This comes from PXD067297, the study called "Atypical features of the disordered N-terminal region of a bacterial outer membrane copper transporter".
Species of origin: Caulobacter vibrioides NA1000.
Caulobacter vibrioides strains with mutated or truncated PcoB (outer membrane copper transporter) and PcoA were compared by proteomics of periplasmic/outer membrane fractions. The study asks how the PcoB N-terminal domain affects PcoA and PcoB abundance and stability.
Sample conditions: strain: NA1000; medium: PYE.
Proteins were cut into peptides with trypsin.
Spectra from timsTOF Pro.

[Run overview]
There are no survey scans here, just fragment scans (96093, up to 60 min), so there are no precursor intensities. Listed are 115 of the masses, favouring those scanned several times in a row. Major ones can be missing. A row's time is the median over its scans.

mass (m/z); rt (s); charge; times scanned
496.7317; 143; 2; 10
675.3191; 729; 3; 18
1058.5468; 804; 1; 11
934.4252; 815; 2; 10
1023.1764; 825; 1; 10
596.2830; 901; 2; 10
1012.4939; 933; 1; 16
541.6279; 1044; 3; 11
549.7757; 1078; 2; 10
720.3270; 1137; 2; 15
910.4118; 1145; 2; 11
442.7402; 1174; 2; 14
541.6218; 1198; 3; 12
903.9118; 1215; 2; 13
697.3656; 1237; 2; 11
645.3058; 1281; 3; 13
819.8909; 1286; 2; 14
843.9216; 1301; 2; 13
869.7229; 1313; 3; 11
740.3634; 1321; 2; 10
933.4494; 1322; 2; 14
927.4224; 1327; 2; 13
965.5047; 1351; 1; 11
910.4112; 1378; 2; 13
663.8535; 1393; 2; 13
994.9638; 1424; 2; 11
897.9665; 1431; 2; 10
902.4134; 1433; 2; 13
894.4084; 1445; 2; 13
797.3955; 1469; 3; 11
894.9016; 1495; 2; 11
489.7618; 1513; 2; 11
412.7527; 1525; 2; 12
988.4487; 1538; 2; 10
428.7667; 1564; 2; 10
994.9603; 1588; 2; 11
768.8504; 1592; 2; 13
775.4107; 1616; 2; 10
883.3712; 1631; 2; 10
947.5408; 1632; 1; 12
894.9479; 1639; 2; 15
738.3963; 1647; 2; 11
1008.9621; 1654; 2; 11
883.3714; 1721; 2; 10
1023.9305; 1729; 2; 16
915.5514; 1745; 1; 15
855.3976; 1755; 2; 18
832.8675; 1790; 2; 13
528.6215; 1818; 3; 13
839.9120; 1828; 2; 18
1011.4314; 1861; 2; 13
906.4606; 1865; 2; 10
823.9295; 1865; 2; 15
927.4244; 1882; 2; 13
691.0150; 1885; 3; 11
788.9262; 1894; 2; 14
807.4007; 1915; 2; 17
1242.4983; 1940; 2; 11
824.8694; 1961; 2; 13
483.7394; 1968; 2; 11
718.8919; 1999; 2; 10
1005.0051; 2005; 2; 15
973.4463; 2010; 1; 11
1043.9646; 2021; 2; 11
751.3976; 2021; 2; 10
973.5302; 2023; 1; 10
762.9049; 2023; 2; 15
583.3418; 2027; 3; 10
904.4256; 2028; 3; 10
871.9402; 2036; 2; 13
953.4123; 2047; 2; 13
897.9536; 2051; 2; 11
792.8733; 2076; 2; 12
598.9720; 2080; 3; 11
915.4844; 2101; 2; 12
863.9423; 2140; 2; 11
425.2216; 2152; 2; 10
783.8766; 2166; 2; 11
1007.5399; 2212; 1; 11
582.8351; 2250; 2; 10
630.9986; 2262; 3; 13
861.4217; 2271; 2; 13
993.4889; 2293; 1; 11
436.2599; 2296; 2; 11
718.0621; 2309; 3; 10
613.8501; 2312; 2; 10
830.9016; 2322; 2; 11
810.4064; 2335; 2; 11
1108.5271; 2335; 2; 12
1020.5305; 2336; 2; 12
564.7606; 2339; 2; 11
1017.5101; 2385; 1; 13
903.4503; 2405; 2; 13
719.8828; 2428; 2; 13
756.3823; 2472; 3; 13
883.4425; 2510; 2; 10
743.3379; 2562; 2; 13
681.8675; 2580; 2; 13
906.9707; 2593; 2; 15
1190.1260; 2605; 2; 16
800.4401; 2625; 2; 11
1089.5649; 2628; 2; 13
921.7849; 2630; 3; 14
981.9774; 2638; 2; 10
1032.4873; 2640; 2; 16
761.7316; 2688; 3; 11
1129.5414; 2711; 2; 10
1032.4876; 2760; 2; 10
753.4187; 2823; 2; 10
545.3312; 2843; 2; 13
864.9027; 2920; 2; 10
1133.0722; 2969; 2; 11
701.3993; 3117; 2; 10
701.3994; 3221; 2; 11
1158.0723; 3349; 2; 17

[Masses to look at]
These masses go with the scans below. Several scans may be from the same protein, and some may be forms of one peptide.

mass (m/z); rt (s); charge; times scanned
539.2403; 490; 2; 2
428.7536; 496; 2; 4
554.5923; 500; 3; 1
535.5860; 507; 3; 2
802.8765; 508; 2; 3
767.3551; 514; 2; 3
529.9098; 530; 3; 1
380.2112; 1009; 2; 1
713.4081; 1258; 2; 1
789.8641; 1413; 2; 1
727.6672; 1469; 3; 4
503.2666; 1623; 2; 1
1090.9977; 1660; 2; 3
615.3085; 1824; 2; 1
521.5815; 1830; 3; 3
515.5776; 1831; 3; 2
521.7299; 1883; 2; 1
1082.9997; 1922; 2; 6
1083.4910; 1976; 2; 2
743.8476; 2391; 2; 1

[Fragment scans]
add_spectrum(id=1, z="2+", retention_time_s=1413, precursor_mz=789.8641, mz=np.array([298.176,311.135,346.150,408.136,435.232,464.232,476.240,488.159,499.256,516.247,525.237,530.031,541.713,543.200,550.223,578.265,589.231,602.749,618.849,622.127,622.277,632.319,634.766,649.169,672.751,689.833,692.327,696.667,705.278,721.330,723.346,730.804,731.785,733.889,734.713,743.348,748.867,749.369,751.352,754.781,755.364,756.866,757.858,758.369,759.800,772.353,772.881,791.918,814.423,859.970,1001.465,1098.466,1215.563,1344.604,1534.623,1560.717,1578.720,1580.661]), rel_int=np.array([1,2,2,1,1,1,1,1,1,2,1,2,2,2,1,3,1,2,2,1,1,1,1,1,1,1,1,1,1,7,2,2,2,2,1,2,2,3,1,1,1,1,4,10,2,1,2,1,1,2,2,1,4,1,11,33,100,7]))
Peptide: HPEVDM(+15.99)VSFTGSTR, probability 90%
What each peak is: precursor+ 1578.720; y_13++ 721.330; precursor-CH4SO++ 757.858; y_11+ 1215.563; b_3-H2O+ 346.150; y_9+ 1001.465; y_7+ 755.364; y_12+ 1344.604

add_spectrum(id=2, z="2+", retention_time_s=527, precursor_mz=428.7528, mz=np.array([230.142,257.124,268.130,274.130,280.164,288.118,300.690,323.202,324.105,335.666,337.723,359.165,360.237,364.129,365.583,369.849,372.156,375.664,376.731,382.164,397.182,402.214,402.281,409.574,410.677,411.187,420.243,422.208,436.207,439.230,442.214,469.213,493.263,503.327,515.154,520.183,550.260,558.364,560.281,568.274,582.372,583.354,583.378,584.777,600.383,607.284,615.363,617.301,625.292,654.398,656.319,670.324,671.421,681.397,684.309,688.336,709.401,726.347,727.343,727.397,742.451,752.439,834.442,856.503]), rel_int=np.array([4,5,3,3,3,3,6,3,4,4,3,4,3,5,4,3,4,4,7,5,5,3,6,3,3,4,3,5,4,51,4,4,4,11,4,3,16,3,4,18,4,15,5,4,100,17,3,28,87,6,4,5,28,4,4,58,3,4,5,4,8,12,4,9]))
Peptide: NAAPTVKR, probability 99%
What each peak is: y_5+ 600.383; y_6+ 671.421; y_5-NH3+ 583.354; y_4+ 503.327; precursor+ 856.503; y_7+ 742.451; y_3+ 402.281; y_5++ 300.690; y_6-NH3+ 654.398; b_3+ 257.124; y_5-H2O+ 582.372; precursor-NH3++ 420.243

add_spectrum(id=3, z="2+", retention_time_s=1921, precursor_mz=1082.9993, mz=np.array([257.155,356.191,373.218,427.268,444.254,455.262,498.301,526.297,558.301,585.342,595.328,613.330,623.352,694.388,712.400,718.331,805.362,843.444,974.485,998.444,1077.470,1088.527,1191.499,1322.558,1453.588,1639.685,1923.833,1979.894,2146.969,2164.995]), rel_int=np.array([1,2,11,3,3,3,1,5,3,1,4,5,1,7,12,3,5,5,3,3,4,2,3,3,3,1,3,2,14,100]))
Peptide: AVAGGVASVMMNSGQSC(+57.02)NAPTR, probability 90%; alternatively AVGGGIASVMMNSGQSC(+57.02)NAPTR, probability 5%
More than one sequence is compatible with the scan.
What each peak is, taking the likeliest candidate: precursor+ 2164.995; b_9+ 712.400; y_3+ 373.218; b_9-H2O+ 694.388; y_7+ 805.362; b_8+ 613.330; b_10+ 843.444; b_7+ 526.297; b_8-H2O+ 595.328; y_10+ 1077.470; a_6+ 427.268; y_13+ 1453.588; y_19+ 1923.833; b_6+ 455.262; y_12+ 1322.558; y_4+ 444.254; y_6+ 718.331; y_11+ 1191.499; b_11+ 974.485; y_5+ 558.301; b_12+ 1088.527; b_5+ 356.191; y_15+ 1639.685; a_7+ 498.301

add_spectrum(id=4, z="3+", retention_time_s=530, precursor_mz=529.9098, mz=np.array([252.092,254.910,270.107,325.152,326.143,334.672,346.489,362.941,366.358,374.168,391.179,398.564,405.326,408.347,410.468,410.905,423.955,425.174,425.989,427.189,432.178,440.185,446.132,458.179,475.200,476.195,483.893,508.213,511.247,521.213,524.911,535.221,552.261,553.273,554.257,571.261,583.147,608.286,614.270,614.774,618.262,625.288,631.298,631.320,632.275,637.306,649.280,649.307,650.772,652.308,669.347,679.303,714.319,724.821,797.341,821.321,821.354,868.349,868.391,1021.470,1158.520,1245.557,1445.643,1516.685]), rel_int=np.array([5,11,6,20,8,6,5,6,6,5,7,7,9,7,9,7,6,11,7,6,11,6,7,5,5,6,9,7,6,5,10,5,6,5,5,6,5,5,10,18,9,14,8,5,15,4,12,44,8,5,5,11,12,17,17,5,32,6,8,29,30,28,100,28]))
Peptide: not identified

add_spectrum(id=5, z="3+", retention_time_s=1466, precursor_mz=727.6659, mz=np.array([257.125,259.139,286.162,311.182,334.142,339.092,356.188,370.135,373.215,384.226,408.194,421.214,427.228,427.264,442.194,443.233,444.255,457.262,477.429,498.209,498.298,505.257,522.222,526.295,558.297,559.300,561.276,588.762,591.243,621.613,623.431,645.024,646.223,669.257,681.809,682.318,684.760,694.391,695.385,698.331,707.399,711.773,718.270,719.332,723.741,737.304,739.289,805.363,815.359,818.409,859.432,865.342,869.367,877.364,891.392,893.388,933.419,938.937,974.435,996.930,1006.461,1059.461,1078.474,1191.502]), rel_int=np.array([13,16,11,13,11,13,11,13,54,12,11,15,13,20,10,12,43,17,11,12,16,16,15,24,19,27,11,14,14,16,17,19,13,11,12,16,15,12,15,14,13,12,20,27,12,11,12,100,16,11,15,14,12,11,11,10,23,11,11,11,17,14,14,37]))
Compared with scan 3, the neutral mass is about 15.99 Da heavier. Recurring here: that scan's b_5+, b_7+, y_3+, y_4+, y_5+, y_7+ and y_11+. Moved by the same mass: scan 3's b_10+ to 859.432.
Peptide: AVAGGVASVM(+15.99)MNSGQSC(+57.02)NAPTR, probability 50%; alternatively AVGGGIASVM(+15.99)MNSGQSC(+57.02)NAPTR, probability 35%; alternatively AVAGGVASVMM(+15.99)NSGQSC(+57.02)NAPTR, probability 5%
What each peak is, taking the likeliest candidate: y_7+ 805.363; y_3+ 373.215; y_4+ 444.255; y_11+ 1191.502; b_7+ 526.295; y_8+ 933.419; y_5+ 558.297; a_7+ 498.298; y_2-NH3+ 259.139; b_10+ 859.432; y_10-H2O+ 1059.461; y_4-NH3+ 427.228; b_9-H2O+ 694.391; internal-SVM(+15.99) 334.142; y_20-H2O++ 996.930; b_5+ 356.188

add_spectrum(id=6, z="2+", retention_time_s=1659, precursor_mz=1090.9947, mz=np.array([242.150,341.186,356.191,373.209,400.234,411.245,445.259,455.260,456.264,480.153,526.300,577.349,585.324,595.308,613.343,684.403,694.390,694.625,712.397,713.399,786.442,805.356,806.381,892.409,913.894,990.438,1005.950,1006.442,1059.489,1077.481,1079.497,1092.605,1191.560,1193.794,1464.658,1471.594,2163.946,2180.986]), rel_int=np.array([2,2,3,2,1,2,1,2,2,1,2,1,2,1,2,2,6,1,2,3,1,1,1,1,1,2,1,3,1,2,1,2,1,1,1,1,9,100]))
Peptide: AVAGGVASVMM(+15.99)NSGQSC(+57.02)NAPTR, probability 50%; alternatively AVAGGVASVM(+15.99)MNSGQSC(+57.02)NAPTR, probability 40%
Positional isomers that this scan does not fully resolve.
What each peak is, taking the likeliest candidate: precursor+ 2180.986; b_9-H2O+ 694.390; b_5+ 356.191; b_6+ 455.260; b_8+ 613.343; y_10+ 1077.481; a_9+ 684.403; b_3+ 242.150; b_7+ 526.300; b_9+ 712.397; y_9+ 990.438; b_13+ 1191.560; y_7+ 805.356; y_20++ 1005.950; b_8-H2O+ 595.308

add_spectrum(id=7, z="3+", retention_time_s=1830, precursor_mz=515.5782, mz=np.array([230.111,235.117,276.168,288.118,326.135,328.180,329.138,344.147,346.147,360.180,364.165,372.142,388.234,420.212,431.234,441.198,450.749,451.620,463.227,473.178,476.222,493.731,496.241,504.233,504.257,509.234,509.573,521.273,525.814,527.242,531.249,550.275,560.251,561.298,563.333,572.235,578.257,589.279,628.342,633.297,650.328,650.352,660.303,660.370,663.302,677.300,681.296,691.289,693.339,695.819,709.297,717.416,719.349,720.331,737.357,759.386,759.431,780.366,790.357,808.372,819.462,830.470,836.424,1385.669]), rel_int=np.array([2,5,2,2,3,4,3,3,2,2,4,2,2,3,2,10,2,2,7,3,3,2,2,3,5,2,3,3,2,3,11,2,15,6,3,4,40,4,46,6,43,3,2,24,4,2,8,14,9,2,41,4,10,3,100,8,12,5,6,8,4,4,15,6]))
Peptide: HPEVDMVSFT(-18.01)GSTR, probability 55%; alternatively HPEVDMVSFTGS(-18.01)TR, probability 10%; alternatively another sequence or form, probability 35%
Positional isomers that this scan does not fully resolve.
What each peak is, taking the likeliest candidate: y_7+ 737.357; y_6+ 650.328; b_6+ 709.297; b_5+ 578.257; b_5-H2O+ 560.251; y_8+ 836.424; b_6-H2O+ 691.289; internal-PEVD 441.198; y_7-H2O+ 719.349; b_7+ 808.372; b_4+ 463.227; b_7-H2O+ 790.357; y_6-NH3+ 633.297; a_7+ 780.366; b_2+ 235.117; internal-PEVDM 572.235; b_3+ 364.165; internal-EVD-H2O 326.135; y_7-NH3+ 720.331; precursor-H2O+++ 509.573; internal-EVD 344.147; y_13-NH3++ 695.819; y_2+ 276.168; b_3-H2O+ 346.147; y_7-H2O++ 360.180

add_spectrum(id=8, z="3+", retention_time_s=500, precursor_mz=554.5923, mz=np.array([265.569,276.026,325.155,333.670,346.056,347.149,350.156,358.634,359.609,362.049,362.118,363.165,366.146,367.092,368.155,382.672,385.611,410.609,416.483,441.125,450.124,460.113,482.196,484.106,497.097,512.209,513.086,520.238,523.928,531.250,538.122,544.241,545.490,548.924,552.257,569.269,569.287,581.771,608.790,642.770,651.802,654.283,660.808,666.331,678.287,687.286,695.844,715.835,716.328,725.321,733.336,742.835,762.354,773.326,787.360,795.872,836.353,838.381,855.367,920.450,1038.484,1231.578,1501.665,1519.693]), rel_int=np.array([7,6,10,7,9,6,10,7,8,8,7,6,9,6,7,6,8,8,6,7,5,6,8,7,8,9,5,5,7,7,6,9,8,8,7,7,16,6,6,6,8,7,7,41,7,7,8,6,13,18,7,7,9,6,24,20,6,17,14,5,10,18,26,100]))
Peptide: AAAESH(+57.02)TVGDPNGNHK, probability 35%; alternatively another sequence or form, probability 65%
What each peak is: y_14+ 1519.693; y_6+ 666.331; y_14-H2O+ 1501.665; y_15-NH3++ 787.360; y_15++ 795.872; b_7+ 725.321; y_8+ 838.381; b_4-H2O+ 325.155; internal-ESH(+57.02)T 512.209; internal-AESH(+57.02) 482.196; y_12-NH3++ 651.802; y_6++ 333.670; y_5-NH3+ 552.257; y_7-NH3++ 382.672; b_7++ 363.165

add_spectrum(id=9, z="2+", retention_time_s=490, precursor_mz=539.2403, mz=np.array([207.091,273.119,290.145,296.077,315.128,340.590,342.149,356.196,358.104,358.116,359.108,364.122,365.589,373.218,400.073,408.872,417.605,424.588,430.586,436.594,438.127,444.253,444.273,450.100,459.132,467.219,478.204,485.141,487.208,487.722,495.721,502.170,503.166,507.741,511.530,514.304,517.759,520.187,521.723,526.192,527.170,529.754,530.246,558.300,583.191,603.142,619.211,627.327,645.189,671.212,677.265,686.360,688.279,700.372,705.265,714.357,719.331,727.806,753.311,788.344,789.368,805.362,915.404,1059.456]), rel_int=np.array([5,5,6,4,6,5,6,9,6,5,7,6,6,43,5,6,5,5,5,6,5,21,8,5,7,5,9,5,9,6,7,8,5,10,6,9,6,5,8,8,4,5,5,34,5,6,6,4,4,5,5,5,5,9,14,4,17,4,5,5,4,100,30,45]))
Relative to scan 3, the neutral mass is about 1087.52 Da lighter. Shared peaks include scan 3's y_3+, y_4+, y_5+ and y_7+.
Peptide: SGQSC(+57.02)NAPTR, probability 99%
What each peak is: y_7+ 805.362; y_3+ 373.218; y_5+ 558.300; y_8-H2O+ 915.404; y_4+ 444.253; b_7+ 705.265; y_3-NH3+ 356.196; y_9-NH3++ 487.208; b_5-H2O+ 502.170; y_9++ 495.721; a_7+ 677.265; y_7-NH3+ 788.344; b_5+ 520.187; y_8++ 467.219; b_3+ 273.119

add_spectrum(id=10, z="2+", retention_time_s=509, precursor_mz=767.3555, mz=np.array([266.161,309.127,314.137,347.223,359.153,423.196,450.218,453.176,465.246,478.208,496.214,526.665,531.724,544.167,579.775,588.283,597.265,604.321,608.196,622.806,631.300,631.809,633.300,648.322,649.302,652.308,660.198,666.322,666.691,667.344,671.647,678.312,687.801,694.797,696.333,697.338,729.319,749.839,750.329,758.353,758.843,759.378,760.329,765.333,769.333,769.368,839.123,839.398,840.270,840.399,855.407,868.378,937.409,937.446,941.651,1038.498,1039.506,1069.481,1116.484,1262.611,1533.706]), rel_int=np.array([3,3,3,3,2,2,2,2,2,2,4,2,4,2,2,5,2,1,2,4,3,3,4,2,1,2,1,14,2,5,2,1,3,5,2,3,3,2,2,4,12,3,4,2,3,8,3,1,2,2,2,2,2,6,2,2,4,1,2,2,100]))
Peptide: AAESHTVGDPNGNHK, probability 90%
What each peak is: precursor+ 1533.706; y_6+ 666.322; precursor-NH3++ 758.843; y_9+ 937.446; y_11++ 588.283; b_11-NH3++ 531.724; b_5+ 496.214; precursor-H2O++ 758.353; y_12++ 631.809; y_2-H2O+ 266.161; y_13-NH3++ 687.801; y_11-NH3++ 579.775; b_6+ 597.265; b_7+ 696.333; b_5-H2O+ 478.208; b_4+ 359.153; b_9+ 868.378; y_12+ 1262.611; y_10+ 1038.498; y_6-NH3+ 649.302; b_7-H2O+ 678.312

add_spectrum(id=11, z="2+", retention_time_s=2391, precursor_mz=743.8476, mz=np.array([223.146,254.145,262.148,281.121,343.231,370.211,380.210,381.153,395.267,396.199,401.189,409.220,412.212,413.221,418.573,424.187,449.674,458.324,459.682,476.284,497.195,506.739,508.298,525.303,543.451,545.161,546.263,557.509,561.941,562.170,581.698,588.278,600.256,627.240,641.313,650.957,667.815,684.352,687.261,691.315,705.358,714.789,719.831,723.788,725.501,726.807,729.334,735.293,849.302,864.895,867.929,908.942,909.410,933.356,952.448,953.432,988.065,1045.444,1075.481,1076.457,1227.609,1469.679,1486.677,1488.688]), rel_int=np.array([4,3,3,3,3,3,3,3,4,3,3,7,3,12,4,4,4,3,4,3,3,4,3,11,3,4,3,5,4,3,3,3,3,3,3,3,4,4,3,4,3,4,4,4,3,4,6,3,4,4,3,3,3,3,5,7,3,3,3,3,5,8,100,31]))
Peptide: SPNIILDDADFSR + an aluminium ion in place of three protons (+23.958 Da) (site open), probability 25%; alternatively another sequence or form, probability 75%
What each peak is: precursor+ 1486.677; b_5+ 525.303; y_3+ 409.220; y_7+ 849.302; y_12-H2O++ 691.315; b_3-H2O+ 281.121; b_4+ 412.212; y_2+ 262.148; y_9+ 1075.481

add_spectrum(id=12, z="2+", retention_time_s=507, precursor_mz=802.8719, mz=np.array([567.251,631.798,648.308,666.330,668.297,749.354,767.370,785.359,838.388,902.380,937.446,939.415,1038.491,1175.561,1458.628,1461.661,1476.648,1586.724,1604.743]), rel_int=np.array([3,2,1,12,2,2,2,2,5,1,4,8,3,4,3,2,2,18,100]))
Against scan 10, the neutral mass is about 71.03 Da heavier. Recurring here: that scan's y_6+, y_9+, y_10+ and y_12++. Shifted by that mass: that scan's b_5+ to 567.251 (b_6+ here), b_6+ to 668.297 (b_7+ here), b_7+ to 767.370 (b_8+ here), b_9+ to 939.415 (b_10+ here).
Peptide: AAAESHTVGDPNGNHK, probability 90%
What each peak is: precursor+ 1604.743; y_6+ 666.330; b_10+ 939.415; y_8+ 838.388; y_11+ 1175.561; y_9+ 937.446; y_10+ 1038.491; b_6+ 567.251; b_15+ 1458.628; b_7+ 668.297; y_12++ 631.798; b_8-H2O+ 749.354; b_8+ 767.370

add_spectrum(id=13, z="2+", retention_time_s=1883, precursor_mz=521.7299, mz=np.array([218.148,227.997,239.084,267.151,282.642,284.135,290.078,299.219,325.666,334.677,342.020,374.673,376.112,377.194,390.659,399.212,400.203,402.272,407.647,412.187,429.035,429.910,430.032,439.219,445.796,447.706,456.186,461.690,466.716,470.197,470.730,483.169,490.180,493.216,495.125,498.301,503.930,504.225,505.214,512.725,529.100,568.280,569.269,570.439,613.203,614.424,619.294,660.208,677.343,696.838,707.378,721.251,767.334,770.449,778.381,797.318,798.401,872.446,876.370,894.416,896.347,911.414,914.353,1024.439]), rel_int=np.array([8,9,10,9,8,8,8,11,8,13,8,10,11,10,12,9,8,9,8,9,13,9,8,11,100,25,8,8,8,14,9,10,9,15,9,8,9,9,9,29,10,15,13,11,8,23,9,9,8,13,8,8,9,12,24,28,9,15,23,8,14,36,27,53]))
Peptide: MDEVIAIAK and an iron(III) ion in place of three protons (+52.911 Da), position not fixed by the fragments, probability 90%
What each peak is: y_8+ 911.414; precursor-H2O++ 512.725; y_7-H2O+ 778.381; y_6+ 614.424; b_8+ 896.347; b_3+ 429.035; y_4+ 402.272; y_2+ 218.148

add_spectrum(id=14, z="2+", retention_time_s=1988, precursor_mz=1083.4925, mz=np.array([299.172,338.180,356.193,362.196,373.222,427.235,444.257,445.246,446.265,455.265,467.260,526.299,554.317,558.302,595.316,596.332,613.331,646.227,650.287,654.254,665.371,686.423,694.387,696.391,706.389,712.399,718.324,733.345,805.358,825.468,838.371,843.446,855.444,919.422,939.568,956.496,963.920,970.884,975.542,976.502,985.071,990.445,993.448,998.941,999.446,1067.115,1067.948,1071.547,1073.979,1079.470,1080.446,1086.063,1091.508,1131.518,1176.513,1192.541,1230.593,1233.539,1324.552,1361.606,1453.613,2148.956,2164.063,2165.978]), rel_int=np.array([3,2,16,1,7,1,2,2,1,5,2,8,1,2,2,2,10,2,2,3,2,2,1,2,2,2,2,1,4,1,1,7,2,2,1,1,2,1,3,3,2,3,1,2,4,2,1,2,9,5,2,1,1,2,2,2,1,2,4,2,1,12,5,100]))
Peptide: AVAGGVASVMMNSGQSC(+57.02)NAPTR with an M+1 precursor, probability 45%; alternatively AVAGGVASVMMN(+0.98)SGQSC(+57.02)NAPTR, probability 35%; alternatively another sequence or form, probability 20%
The extra dalton could be deamidation or an isotope peak.
What each peak is, taking the likeliest candidate: b_5+ 356.193; b_8+ 613.331; b_7+ 526.299; b_10+ 843.446; y_3+ 373.222; b_6+ 455.265; y_7+ 805.358; y_9+ 990.445; b_4+ 299.172; y_6+ 718.324; y_5+ 558.302; b_9+ 712.399; b_8-H2O+ 595.316; b_5-H2O+ 338.180; y_4+ 444.257; y_4-NH3+ 427.235; b_9-H2O+ 694.387; y_13+ 1453.613

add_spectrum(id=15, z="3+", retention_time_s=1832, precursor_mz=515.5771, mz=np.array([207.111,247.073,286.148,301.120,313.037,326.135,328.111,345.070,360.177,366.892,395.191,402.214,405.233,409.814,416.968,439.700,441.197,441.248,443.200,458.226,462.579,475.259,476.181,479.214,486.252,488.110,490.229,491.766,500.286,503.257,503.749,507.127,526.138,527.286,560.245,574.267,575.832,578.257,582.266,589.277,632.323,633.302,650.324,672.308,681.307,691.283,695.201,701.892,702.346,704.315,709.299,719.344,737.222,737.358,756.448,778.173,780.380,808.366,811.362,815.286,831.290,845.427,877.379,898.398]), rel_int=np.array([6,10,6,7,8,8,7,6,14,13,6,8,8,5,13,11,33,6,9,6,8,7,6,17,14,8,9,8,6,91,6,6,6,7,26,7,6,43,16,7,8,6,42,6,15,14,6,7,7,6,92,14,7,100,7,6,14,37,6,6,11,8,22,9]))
Peptide: HPEVDMVSFTGST(-18.01)R, probability 20%; alternatively HPEVDMVSFTGS(-18.01)TR, probability 15%; alternatively HPEVDMVSFT(-18.01)GSTR, probability 5%; alternatively another sequence or form, probability 60%
Positional isomers that this scan does not fully resolve.
What each peak is, taking the likeliest candidate: y_7+ 737.358; b_6+ 709.299; y_5+ 503.257; b_5+ 578.257; y_6+ 650.324; b_7+ 808.366; internal-PEVD 441.197; b_5-H2O+ 560.245; a_6+ 681.307; y_7-H2O++ 360.177; b_6-H2O+ 691.283; y_7-H2O+ 719.344; internal-DM 247.073; y_4+ 402.214; y_6-NH3+ 633.302

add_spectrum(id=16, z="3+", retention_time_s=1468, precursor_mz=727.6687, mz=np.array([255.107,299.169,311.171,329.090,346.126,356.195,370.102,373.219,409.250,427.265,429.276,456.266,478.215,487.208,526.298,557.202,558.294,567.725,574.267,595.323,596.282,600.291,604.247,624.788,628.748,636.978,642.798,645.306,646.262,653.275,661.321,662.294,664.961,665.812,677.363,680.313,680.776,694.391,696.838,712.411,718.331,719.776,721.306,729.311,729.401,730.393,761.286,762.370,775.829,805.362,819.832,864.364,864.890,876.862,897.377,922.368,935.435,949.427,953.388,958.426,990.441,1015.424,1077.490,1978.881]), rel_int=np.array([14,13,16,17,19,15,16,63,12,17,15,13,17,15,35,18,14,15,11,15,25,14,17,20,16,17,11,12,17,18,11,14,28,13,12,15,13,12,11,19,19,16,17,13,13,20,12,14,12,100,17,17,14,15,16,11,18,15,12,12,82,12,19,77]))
Compared with scan 3, the neutral mass is about 16.00 Da heavier. Shared peaks include scan 3's b_5+, b_7+, b_9+, y_3+, y_5+, y_6+, y_7+ and y_10+.
Peptide: AVAGGVASVMM(+15.99)NSGQSC(+57.02)NAPTR, probability 55%; alternatively AVAGGVASVM(+15.99)MNSGQSC(+57.02)NAPTR, probability 25%; alternatively AVGGGIASVM(+15.99)MNSGQSC(+57.02)NAPTR, probability 5%
What each peak is, taking the likeliest candidate: y_7+ 805.362; y_9+ 990.441; y_3+ 373.219; b_7+ 526.298; y_10+ 1077.490; b_9+ 712.411; y_6+ 718.331; y_15-NH3++ 819.832; b_5+ 356.195; y_9-NH3++ 487.208; b_8-H2O+ 595.323; y_5+ 558.294; b_4+ 299.169; b_9-H2O+ 694.391; y_14-H2O++ 775.829

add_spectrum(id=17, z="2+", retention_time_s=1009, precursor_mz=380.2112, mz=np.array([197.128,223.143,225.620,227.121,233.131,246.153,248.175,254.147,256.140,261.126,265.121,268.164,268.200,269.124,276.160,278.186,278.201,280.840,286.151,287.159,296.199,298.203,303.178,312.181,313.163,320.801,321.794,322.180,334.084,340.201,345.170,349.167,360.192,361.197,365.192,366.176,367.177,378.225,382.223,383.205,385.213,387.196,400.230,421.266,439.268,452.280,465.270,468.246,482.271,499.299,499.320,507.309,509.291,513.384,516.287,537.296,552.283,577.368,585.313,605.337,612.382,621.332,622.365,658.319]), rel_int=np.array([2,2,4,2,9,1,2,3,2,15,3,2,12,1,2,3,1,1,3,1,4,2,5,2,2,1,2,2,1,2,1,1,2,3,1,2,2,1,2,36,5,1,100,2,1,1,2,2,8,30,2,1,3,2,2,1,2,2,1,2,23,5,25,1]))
Peptide: M(+15.99)LVPGAR, probability 99%
What each peak is: y_4+ 400.230; y_4-NH3+ 383.205; y_5+ 499.299; y_6+ 612.382; b_2+ 261.126; a_2+ 233.131; y_5-NH3+ 482.271; y_3+ 303.178; b_3-CH4SO+ 296.199; y_3-NH3+ 286.151; b_2-CH4SO+ 197.128; b_3+ 360.192; b_6+ 585.313; y_2+ 246.153

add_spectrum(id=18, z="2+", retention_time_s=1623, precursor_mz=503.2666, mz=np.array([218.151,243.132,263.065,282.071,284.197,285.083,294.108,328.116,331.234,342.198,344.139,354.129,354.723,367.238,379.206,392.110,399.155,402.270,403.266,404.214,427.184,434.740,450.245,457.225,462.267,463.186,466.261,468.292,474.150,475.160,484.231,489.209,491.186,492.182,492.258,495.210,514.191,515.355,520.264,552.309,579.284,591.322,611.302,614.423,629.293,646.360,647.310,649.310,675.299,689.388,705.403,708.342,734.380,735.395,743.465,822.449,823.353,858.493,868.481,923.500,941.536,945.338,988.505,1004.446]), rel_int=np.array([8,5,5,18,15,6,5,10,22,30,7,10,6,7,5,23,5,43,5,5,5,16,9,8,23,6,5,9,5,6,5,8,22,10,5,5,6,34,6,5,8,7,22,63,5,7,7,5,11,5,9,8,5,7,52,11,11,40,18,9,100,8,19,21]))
Relative to scan 13, the neutral mass is about 36.93 Da lighter. Recurring here: that scan's y_2+, y_4+ and y_6+. Shifted by that mass: that scan's b_3+ to 392.110.
Peptide: M(+15.99)DEVIAIAK, probability 99%
What each peak is: y_6+ 614.423; y_7+ 743.465; y_4+ 402.270; y_8+ 858.493; y_5+ 515.355; b_3+ 392.110; y_3+ 331.234; b_4+ 491.186; b_6-CH4SO+ 611.302; internal-VIA 284.197; b_6+ 675.299; b_3-CH4SO+ 328.116; y_2+ 218.151; a_6+ 647.310; a_4+ 463.186; b_4-CH4SO+ 427.184

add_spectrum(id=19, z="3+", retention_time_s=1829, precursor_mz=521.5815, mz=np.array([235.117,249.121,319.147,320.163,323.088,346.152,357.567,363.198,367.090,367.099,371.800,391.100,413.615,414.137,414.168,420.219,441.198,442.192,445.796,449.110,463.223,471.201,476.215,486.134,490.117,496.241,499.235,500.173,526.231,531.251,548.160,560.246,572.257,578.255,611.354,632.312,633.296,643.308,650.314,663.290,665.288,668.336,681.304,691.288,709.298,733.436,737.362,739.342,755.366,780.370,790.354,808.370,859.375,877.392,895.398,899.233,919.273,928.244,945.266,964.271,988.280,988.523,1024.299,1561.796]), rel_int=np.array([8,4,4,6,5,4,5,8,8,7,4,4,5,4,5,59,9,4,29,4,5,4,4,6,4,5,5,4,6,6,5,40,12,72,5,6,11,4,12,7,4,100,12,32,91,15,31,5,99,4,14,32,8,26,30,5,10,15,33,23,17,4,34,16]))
Peptide: HPEVDMVSFTGSTR, probability 99%
What each peak is: y_6+ 668.336; y_7+ 755.366; b_6+ 709.298; b_5+ 578.255; y_4+ 420.219; b_5-H2O+ 560.246; b_6-H2O+ 691.288; b_7+ 808.370; y_7-H2O+ 737.362; b_8+ 895.398; b_8-H2O+ 877.392; b_7-H2O+ 790.354; a_6+ 681.304; y_6-H2O+ 650.314; b_10++ 572.257; internal-PEVD 441.198; y_3+ 363.198; b_2+ 235.117; b_4+ 463.223; a_7+ 780.370; b_3-H2O+ 346.152; internal-FT 249.121

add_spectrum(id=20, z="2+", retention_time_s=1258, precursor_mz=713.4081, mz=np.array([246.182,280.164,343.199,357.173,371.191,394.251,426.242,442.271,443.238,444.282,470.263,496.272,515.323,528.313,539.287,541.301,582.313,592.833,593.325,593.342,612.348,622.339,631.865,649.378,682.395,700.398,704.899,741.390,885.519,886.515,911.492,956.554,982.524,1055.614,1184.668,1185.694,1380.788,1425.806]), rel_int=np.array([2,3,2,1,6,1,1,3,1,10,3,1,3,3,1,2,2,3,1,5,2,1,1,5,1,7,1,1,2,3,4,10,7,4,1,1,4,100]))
Peptide: AGIEVAK(+57.02)NAAPTVK, probability 90%
What each peak is: precursor+ 1425.806; y_9+ 956.554; y_4+ 444.282; y_7+ 700.398; b_10+ 982.524; b_4+ 371.191; y_12++ 649.378; y_10+ 1055.614; b_9+ 911.492; b_5+ 470.263; y_11++ 592.833; y_10++ 528.313; y_5+ 515.323; b_12-NH3++ 582.313; a_4+ 343.199; y_2+ 246.182; b_6+ 541.301; y_8+ 885.519; y_7-H2O+ 682.395; precursor-NH3++ 704.899; y_11+ 1184.668

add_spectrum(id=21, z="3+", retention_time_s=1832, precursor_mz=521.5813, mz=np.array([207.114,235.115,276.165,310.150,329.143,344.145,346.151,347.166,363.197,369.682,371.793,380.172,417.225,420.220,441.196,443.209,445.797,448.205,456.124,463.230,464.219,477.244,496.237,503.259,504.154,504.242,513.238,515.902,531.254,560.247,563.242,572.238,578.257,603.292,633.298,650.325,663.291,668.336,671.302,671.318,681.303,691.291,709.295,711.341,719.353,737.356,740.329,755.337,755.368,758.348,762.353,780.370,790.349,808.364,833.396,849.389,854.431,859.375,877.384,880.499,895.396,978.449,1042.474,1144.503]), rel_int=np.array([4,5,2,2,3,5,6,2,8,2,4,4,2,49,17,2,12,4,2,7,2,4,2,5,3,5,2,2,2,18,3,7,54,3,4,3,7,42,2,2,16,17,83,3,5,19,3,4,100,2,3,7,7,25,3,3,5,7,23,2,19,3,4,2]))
The same precursor as scan 19 and at about the same time. The peaks in common include that scan's b_5+, b_6+, b_7+, b_8+, y_3+, y_4+, y_6+ and y_7+.
Peptide: HPEVDMVSFTGSTR, probability 99%
What each peak is: y_7+ 755.368; b_6+ 709.295; b_5+ 578.257; y_4+ 420.220; y_6+ 668.336; b_7+ 808.364; b_8-H2O+ 877.384; b_8+ 895.396; y_7-H2O+ 737.356; b_5-H2O+ 560.247; internal-PEVD 441.196; b_6-H2O+ 691.291; a_6+ 681.303; y_3+ 363.197; b_7-H2O+ 790.349; b_4+ 463.230; a_7+ 780.370; internal-PEVDM 572.238; b_3-H2O+ 346.151; y_8+ 854.431; y_5-NH3+ 504.242; b_2+ 235.115; y_5-H2O+ 503.259; internal-EVD 344.145; b_8++ 448.205; b_9+ 1042.474; y_6-H2O+ 650.325; y_2+ 276.165; precursor-NH3+++ 515.902; internal-PEVDMV 671.302

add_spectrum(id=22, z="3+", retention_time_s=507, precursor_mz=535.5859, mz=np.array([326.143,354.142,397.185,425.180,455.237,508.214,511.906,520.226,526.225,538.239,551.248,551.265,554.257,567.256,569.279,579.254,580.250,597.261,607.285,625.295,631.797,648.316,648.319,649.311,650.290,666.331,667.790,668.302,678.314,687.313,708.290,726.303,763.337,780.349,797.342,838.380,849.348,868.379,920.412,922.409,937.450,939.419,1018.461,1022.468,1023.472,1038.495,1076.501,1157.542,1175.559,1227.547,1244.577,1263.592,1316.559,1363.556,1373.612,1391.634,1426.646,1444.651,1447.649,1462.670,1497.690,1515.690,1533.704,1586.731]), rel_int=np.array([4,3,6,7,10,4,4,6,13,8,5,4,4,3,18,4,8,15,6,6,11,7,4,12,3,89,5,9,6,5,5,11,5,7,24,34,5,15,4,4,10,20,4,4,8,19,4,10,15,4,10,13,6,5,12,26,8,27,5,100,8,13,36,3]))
Same neutral mass as scan 12, in a different charge state and at about the same time. Shared peaks include scan 12's b_7+, b_10+, y_6+, y_8+, y_9+, y_10+, y_11+ and y_12++.
Peptide: AAAESHTVGDPNGNHK, probability 99%
What each peak is: y_14+ 1462.670; y_6+ 666.331; y_15+ 1533.704; y_8+ 838.380; y_14-H2O+ 1444.651; y_13+ 1391.634; b_10+ 939.419; y_10+ 1038.495; y_5+ 569.279; y_11+ 1175.559; y_15-H2O+ 1515.690; y_6-NH3+ 649.311; y_13-H2O+ 1373.612; y_12++ 631.797; y_9+ 937.450; y_12-H2O+ 1244.577; y_11-H2O+ 1157.542; y_4+ 455.237; b_7+ 668.302; internal-AESH 425.180; internal-PNGNH 520.226; y_13-H2O++ 687.313; b_11-H2O+ 1018.461; y_15+++ 511.906; b_7-H2O+ 650.290; internal-ESH 354.142; b_6+ 567.256

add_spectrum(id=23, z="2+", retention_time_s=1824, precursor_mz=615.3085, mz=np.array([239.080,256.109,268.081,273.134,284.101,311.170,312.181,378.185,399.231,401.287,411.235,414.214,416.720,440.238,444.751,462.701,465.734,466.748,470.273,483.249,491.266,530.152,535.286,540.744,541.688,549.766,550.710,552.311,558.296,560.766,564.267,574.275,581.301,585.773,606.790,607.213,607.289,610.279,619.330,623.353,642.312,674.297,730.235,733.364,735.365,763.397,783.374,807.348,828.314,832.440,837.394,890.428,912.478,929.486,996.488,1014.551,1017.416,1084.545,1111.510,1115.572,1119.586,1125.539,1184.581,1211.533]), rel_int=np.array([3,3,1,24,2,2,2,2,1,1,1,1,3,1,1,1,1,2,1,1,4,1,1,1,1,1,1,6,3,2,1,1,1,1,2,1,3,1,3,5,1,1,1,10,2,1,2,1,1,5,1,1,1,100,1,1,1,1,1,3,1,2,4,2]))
Peptide: NWPVNQIAC(+57.02)K, probability 99%
What each peak is: y_8+ 929.486; a_2+ 273.134; y_6+ 733.364; y_7+ 832.440; internal-PVNQIA 623.353; y_4+ 491.266; y_9++ 558.296; y_7++ 416.720; y_9+ 1115.572; y_5+ 619.330; precursor-NH3++ M+1 607.289; precursor-NH3++ 606.790; b_2-NH3+ 284.101; y_3+ 378.185; y_9-NH3++ 549.766; y_8-NH3+ 912.478

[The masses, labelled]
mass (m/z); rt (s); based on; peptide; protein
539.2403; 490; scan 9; SGQSC(+57.02)NAPTR; Aldehyde dehydrogenase (A0A0H3C6U9)
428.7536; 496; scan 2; NAAPTVKR; Aldehyde dehydrogenase (A0A0H3C6U9)
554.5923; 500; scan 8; AAAESH(+57.02)TVGDPNGNHK (only a guess); Aldehyde dehydrogenase (A0A0H3C6U9), if the peptide is right
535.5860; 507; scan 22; AAAESHTVGDPNGNHK; Aldehyde dehydrogenase (A0A0H3C6U9)
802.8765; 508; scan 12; AAAESHTVGDPNGNHK; Aldehyde dehydrogenase (A0A0H3C6U9)
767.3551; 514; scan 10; AAESHTVGDPNGNHK; Aldehyde dehydrogenase (A0A0H3C6U9)
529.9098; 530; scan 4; not assigned; -
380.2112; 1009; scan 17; M(+15.99)LVPGAR; Aldehyde dehydrogenase (A0A0H3C6U9)
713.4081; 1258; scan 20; AGIEVAK(+57.02)NAAPTVK; Aldehyde dehydrogenase (A0A0H3C6U9)
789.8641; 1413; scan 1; HPEVDM(+15.99)VSFTGSTR; Aldehyde dehydrogenase (A0A0H3C6U9)
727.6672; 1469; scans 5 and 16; AVAGGVASVMM(+15.99)NSGQSC(+57.02)NAPTR (uncertain); Aldehyde dehydrogenase (A0A0H3C6U9), if the peptide is right
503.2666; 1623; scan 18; M(+15.99)DEVIAIAK; Aldehyde dehydrogenase (A0A0H3C6U9)
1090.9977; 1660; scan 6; AVAGGVASVMM(+15.99)NSGQSC(+57.02)NAPTR (site uncertain); Aldehyde dehydrogenase (A0A0H3C6U9)
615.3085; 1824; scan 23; NWPVNQIAC(+57.02)K; Aldehyde dehydrogenase (A0A0H3C6U9)
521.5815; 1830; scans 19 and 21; HPEVDMVSFTGSTR; Aldehyde dehydrogenase (A0A0H3C6U9)
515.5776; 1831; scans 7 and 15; HPEVDMVSFT(-18.01)GSTR (uncertain); Aldehyde dehydrogenase (A0A0H3C6U9), if the peptide is right
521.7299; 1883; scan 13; MDEVIAIAK with an iron(III) ion in place of three protons (+52.911 Da) (unlocalised); Aldehyde dehydrogenase (A0A0H3C6U9)
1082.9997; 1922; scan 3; AVAGGVASVMMNSGQSC(+57.02)NAPTR; Aldehyde dehydrogenase (A0A0H3C6U9)
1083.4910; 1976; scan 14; AVAGGVASVMMNSGQSC(+57.02)NAPTR with an M+1 precursor (only a guess); Aldehyde dehydrogenase (A0A0H3C6U9), if the peptide is right
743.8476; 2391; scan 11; SPNIILDDADFSR + an aluminium ion in place of three protons (+23.958 Da) (site open) (only a guess); Aldehyde dehydrogenase (A0A0H3C6U9), if the peptide is right

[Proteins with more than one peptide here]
- Scans 1, 2, 3, 6, 9, 10, 12, 13, 17, 18, 19, 20, 21, 22 and 23: 10 peptides of Aldehyde dehydrogenase (CCNA_00424, A0A0H3C6U9). These scans cover residues 147-156, 213-241 and 263-316 of its 479 residues. Scans 5, 7, 8, 11, 14, 15 and 16 may belong here too.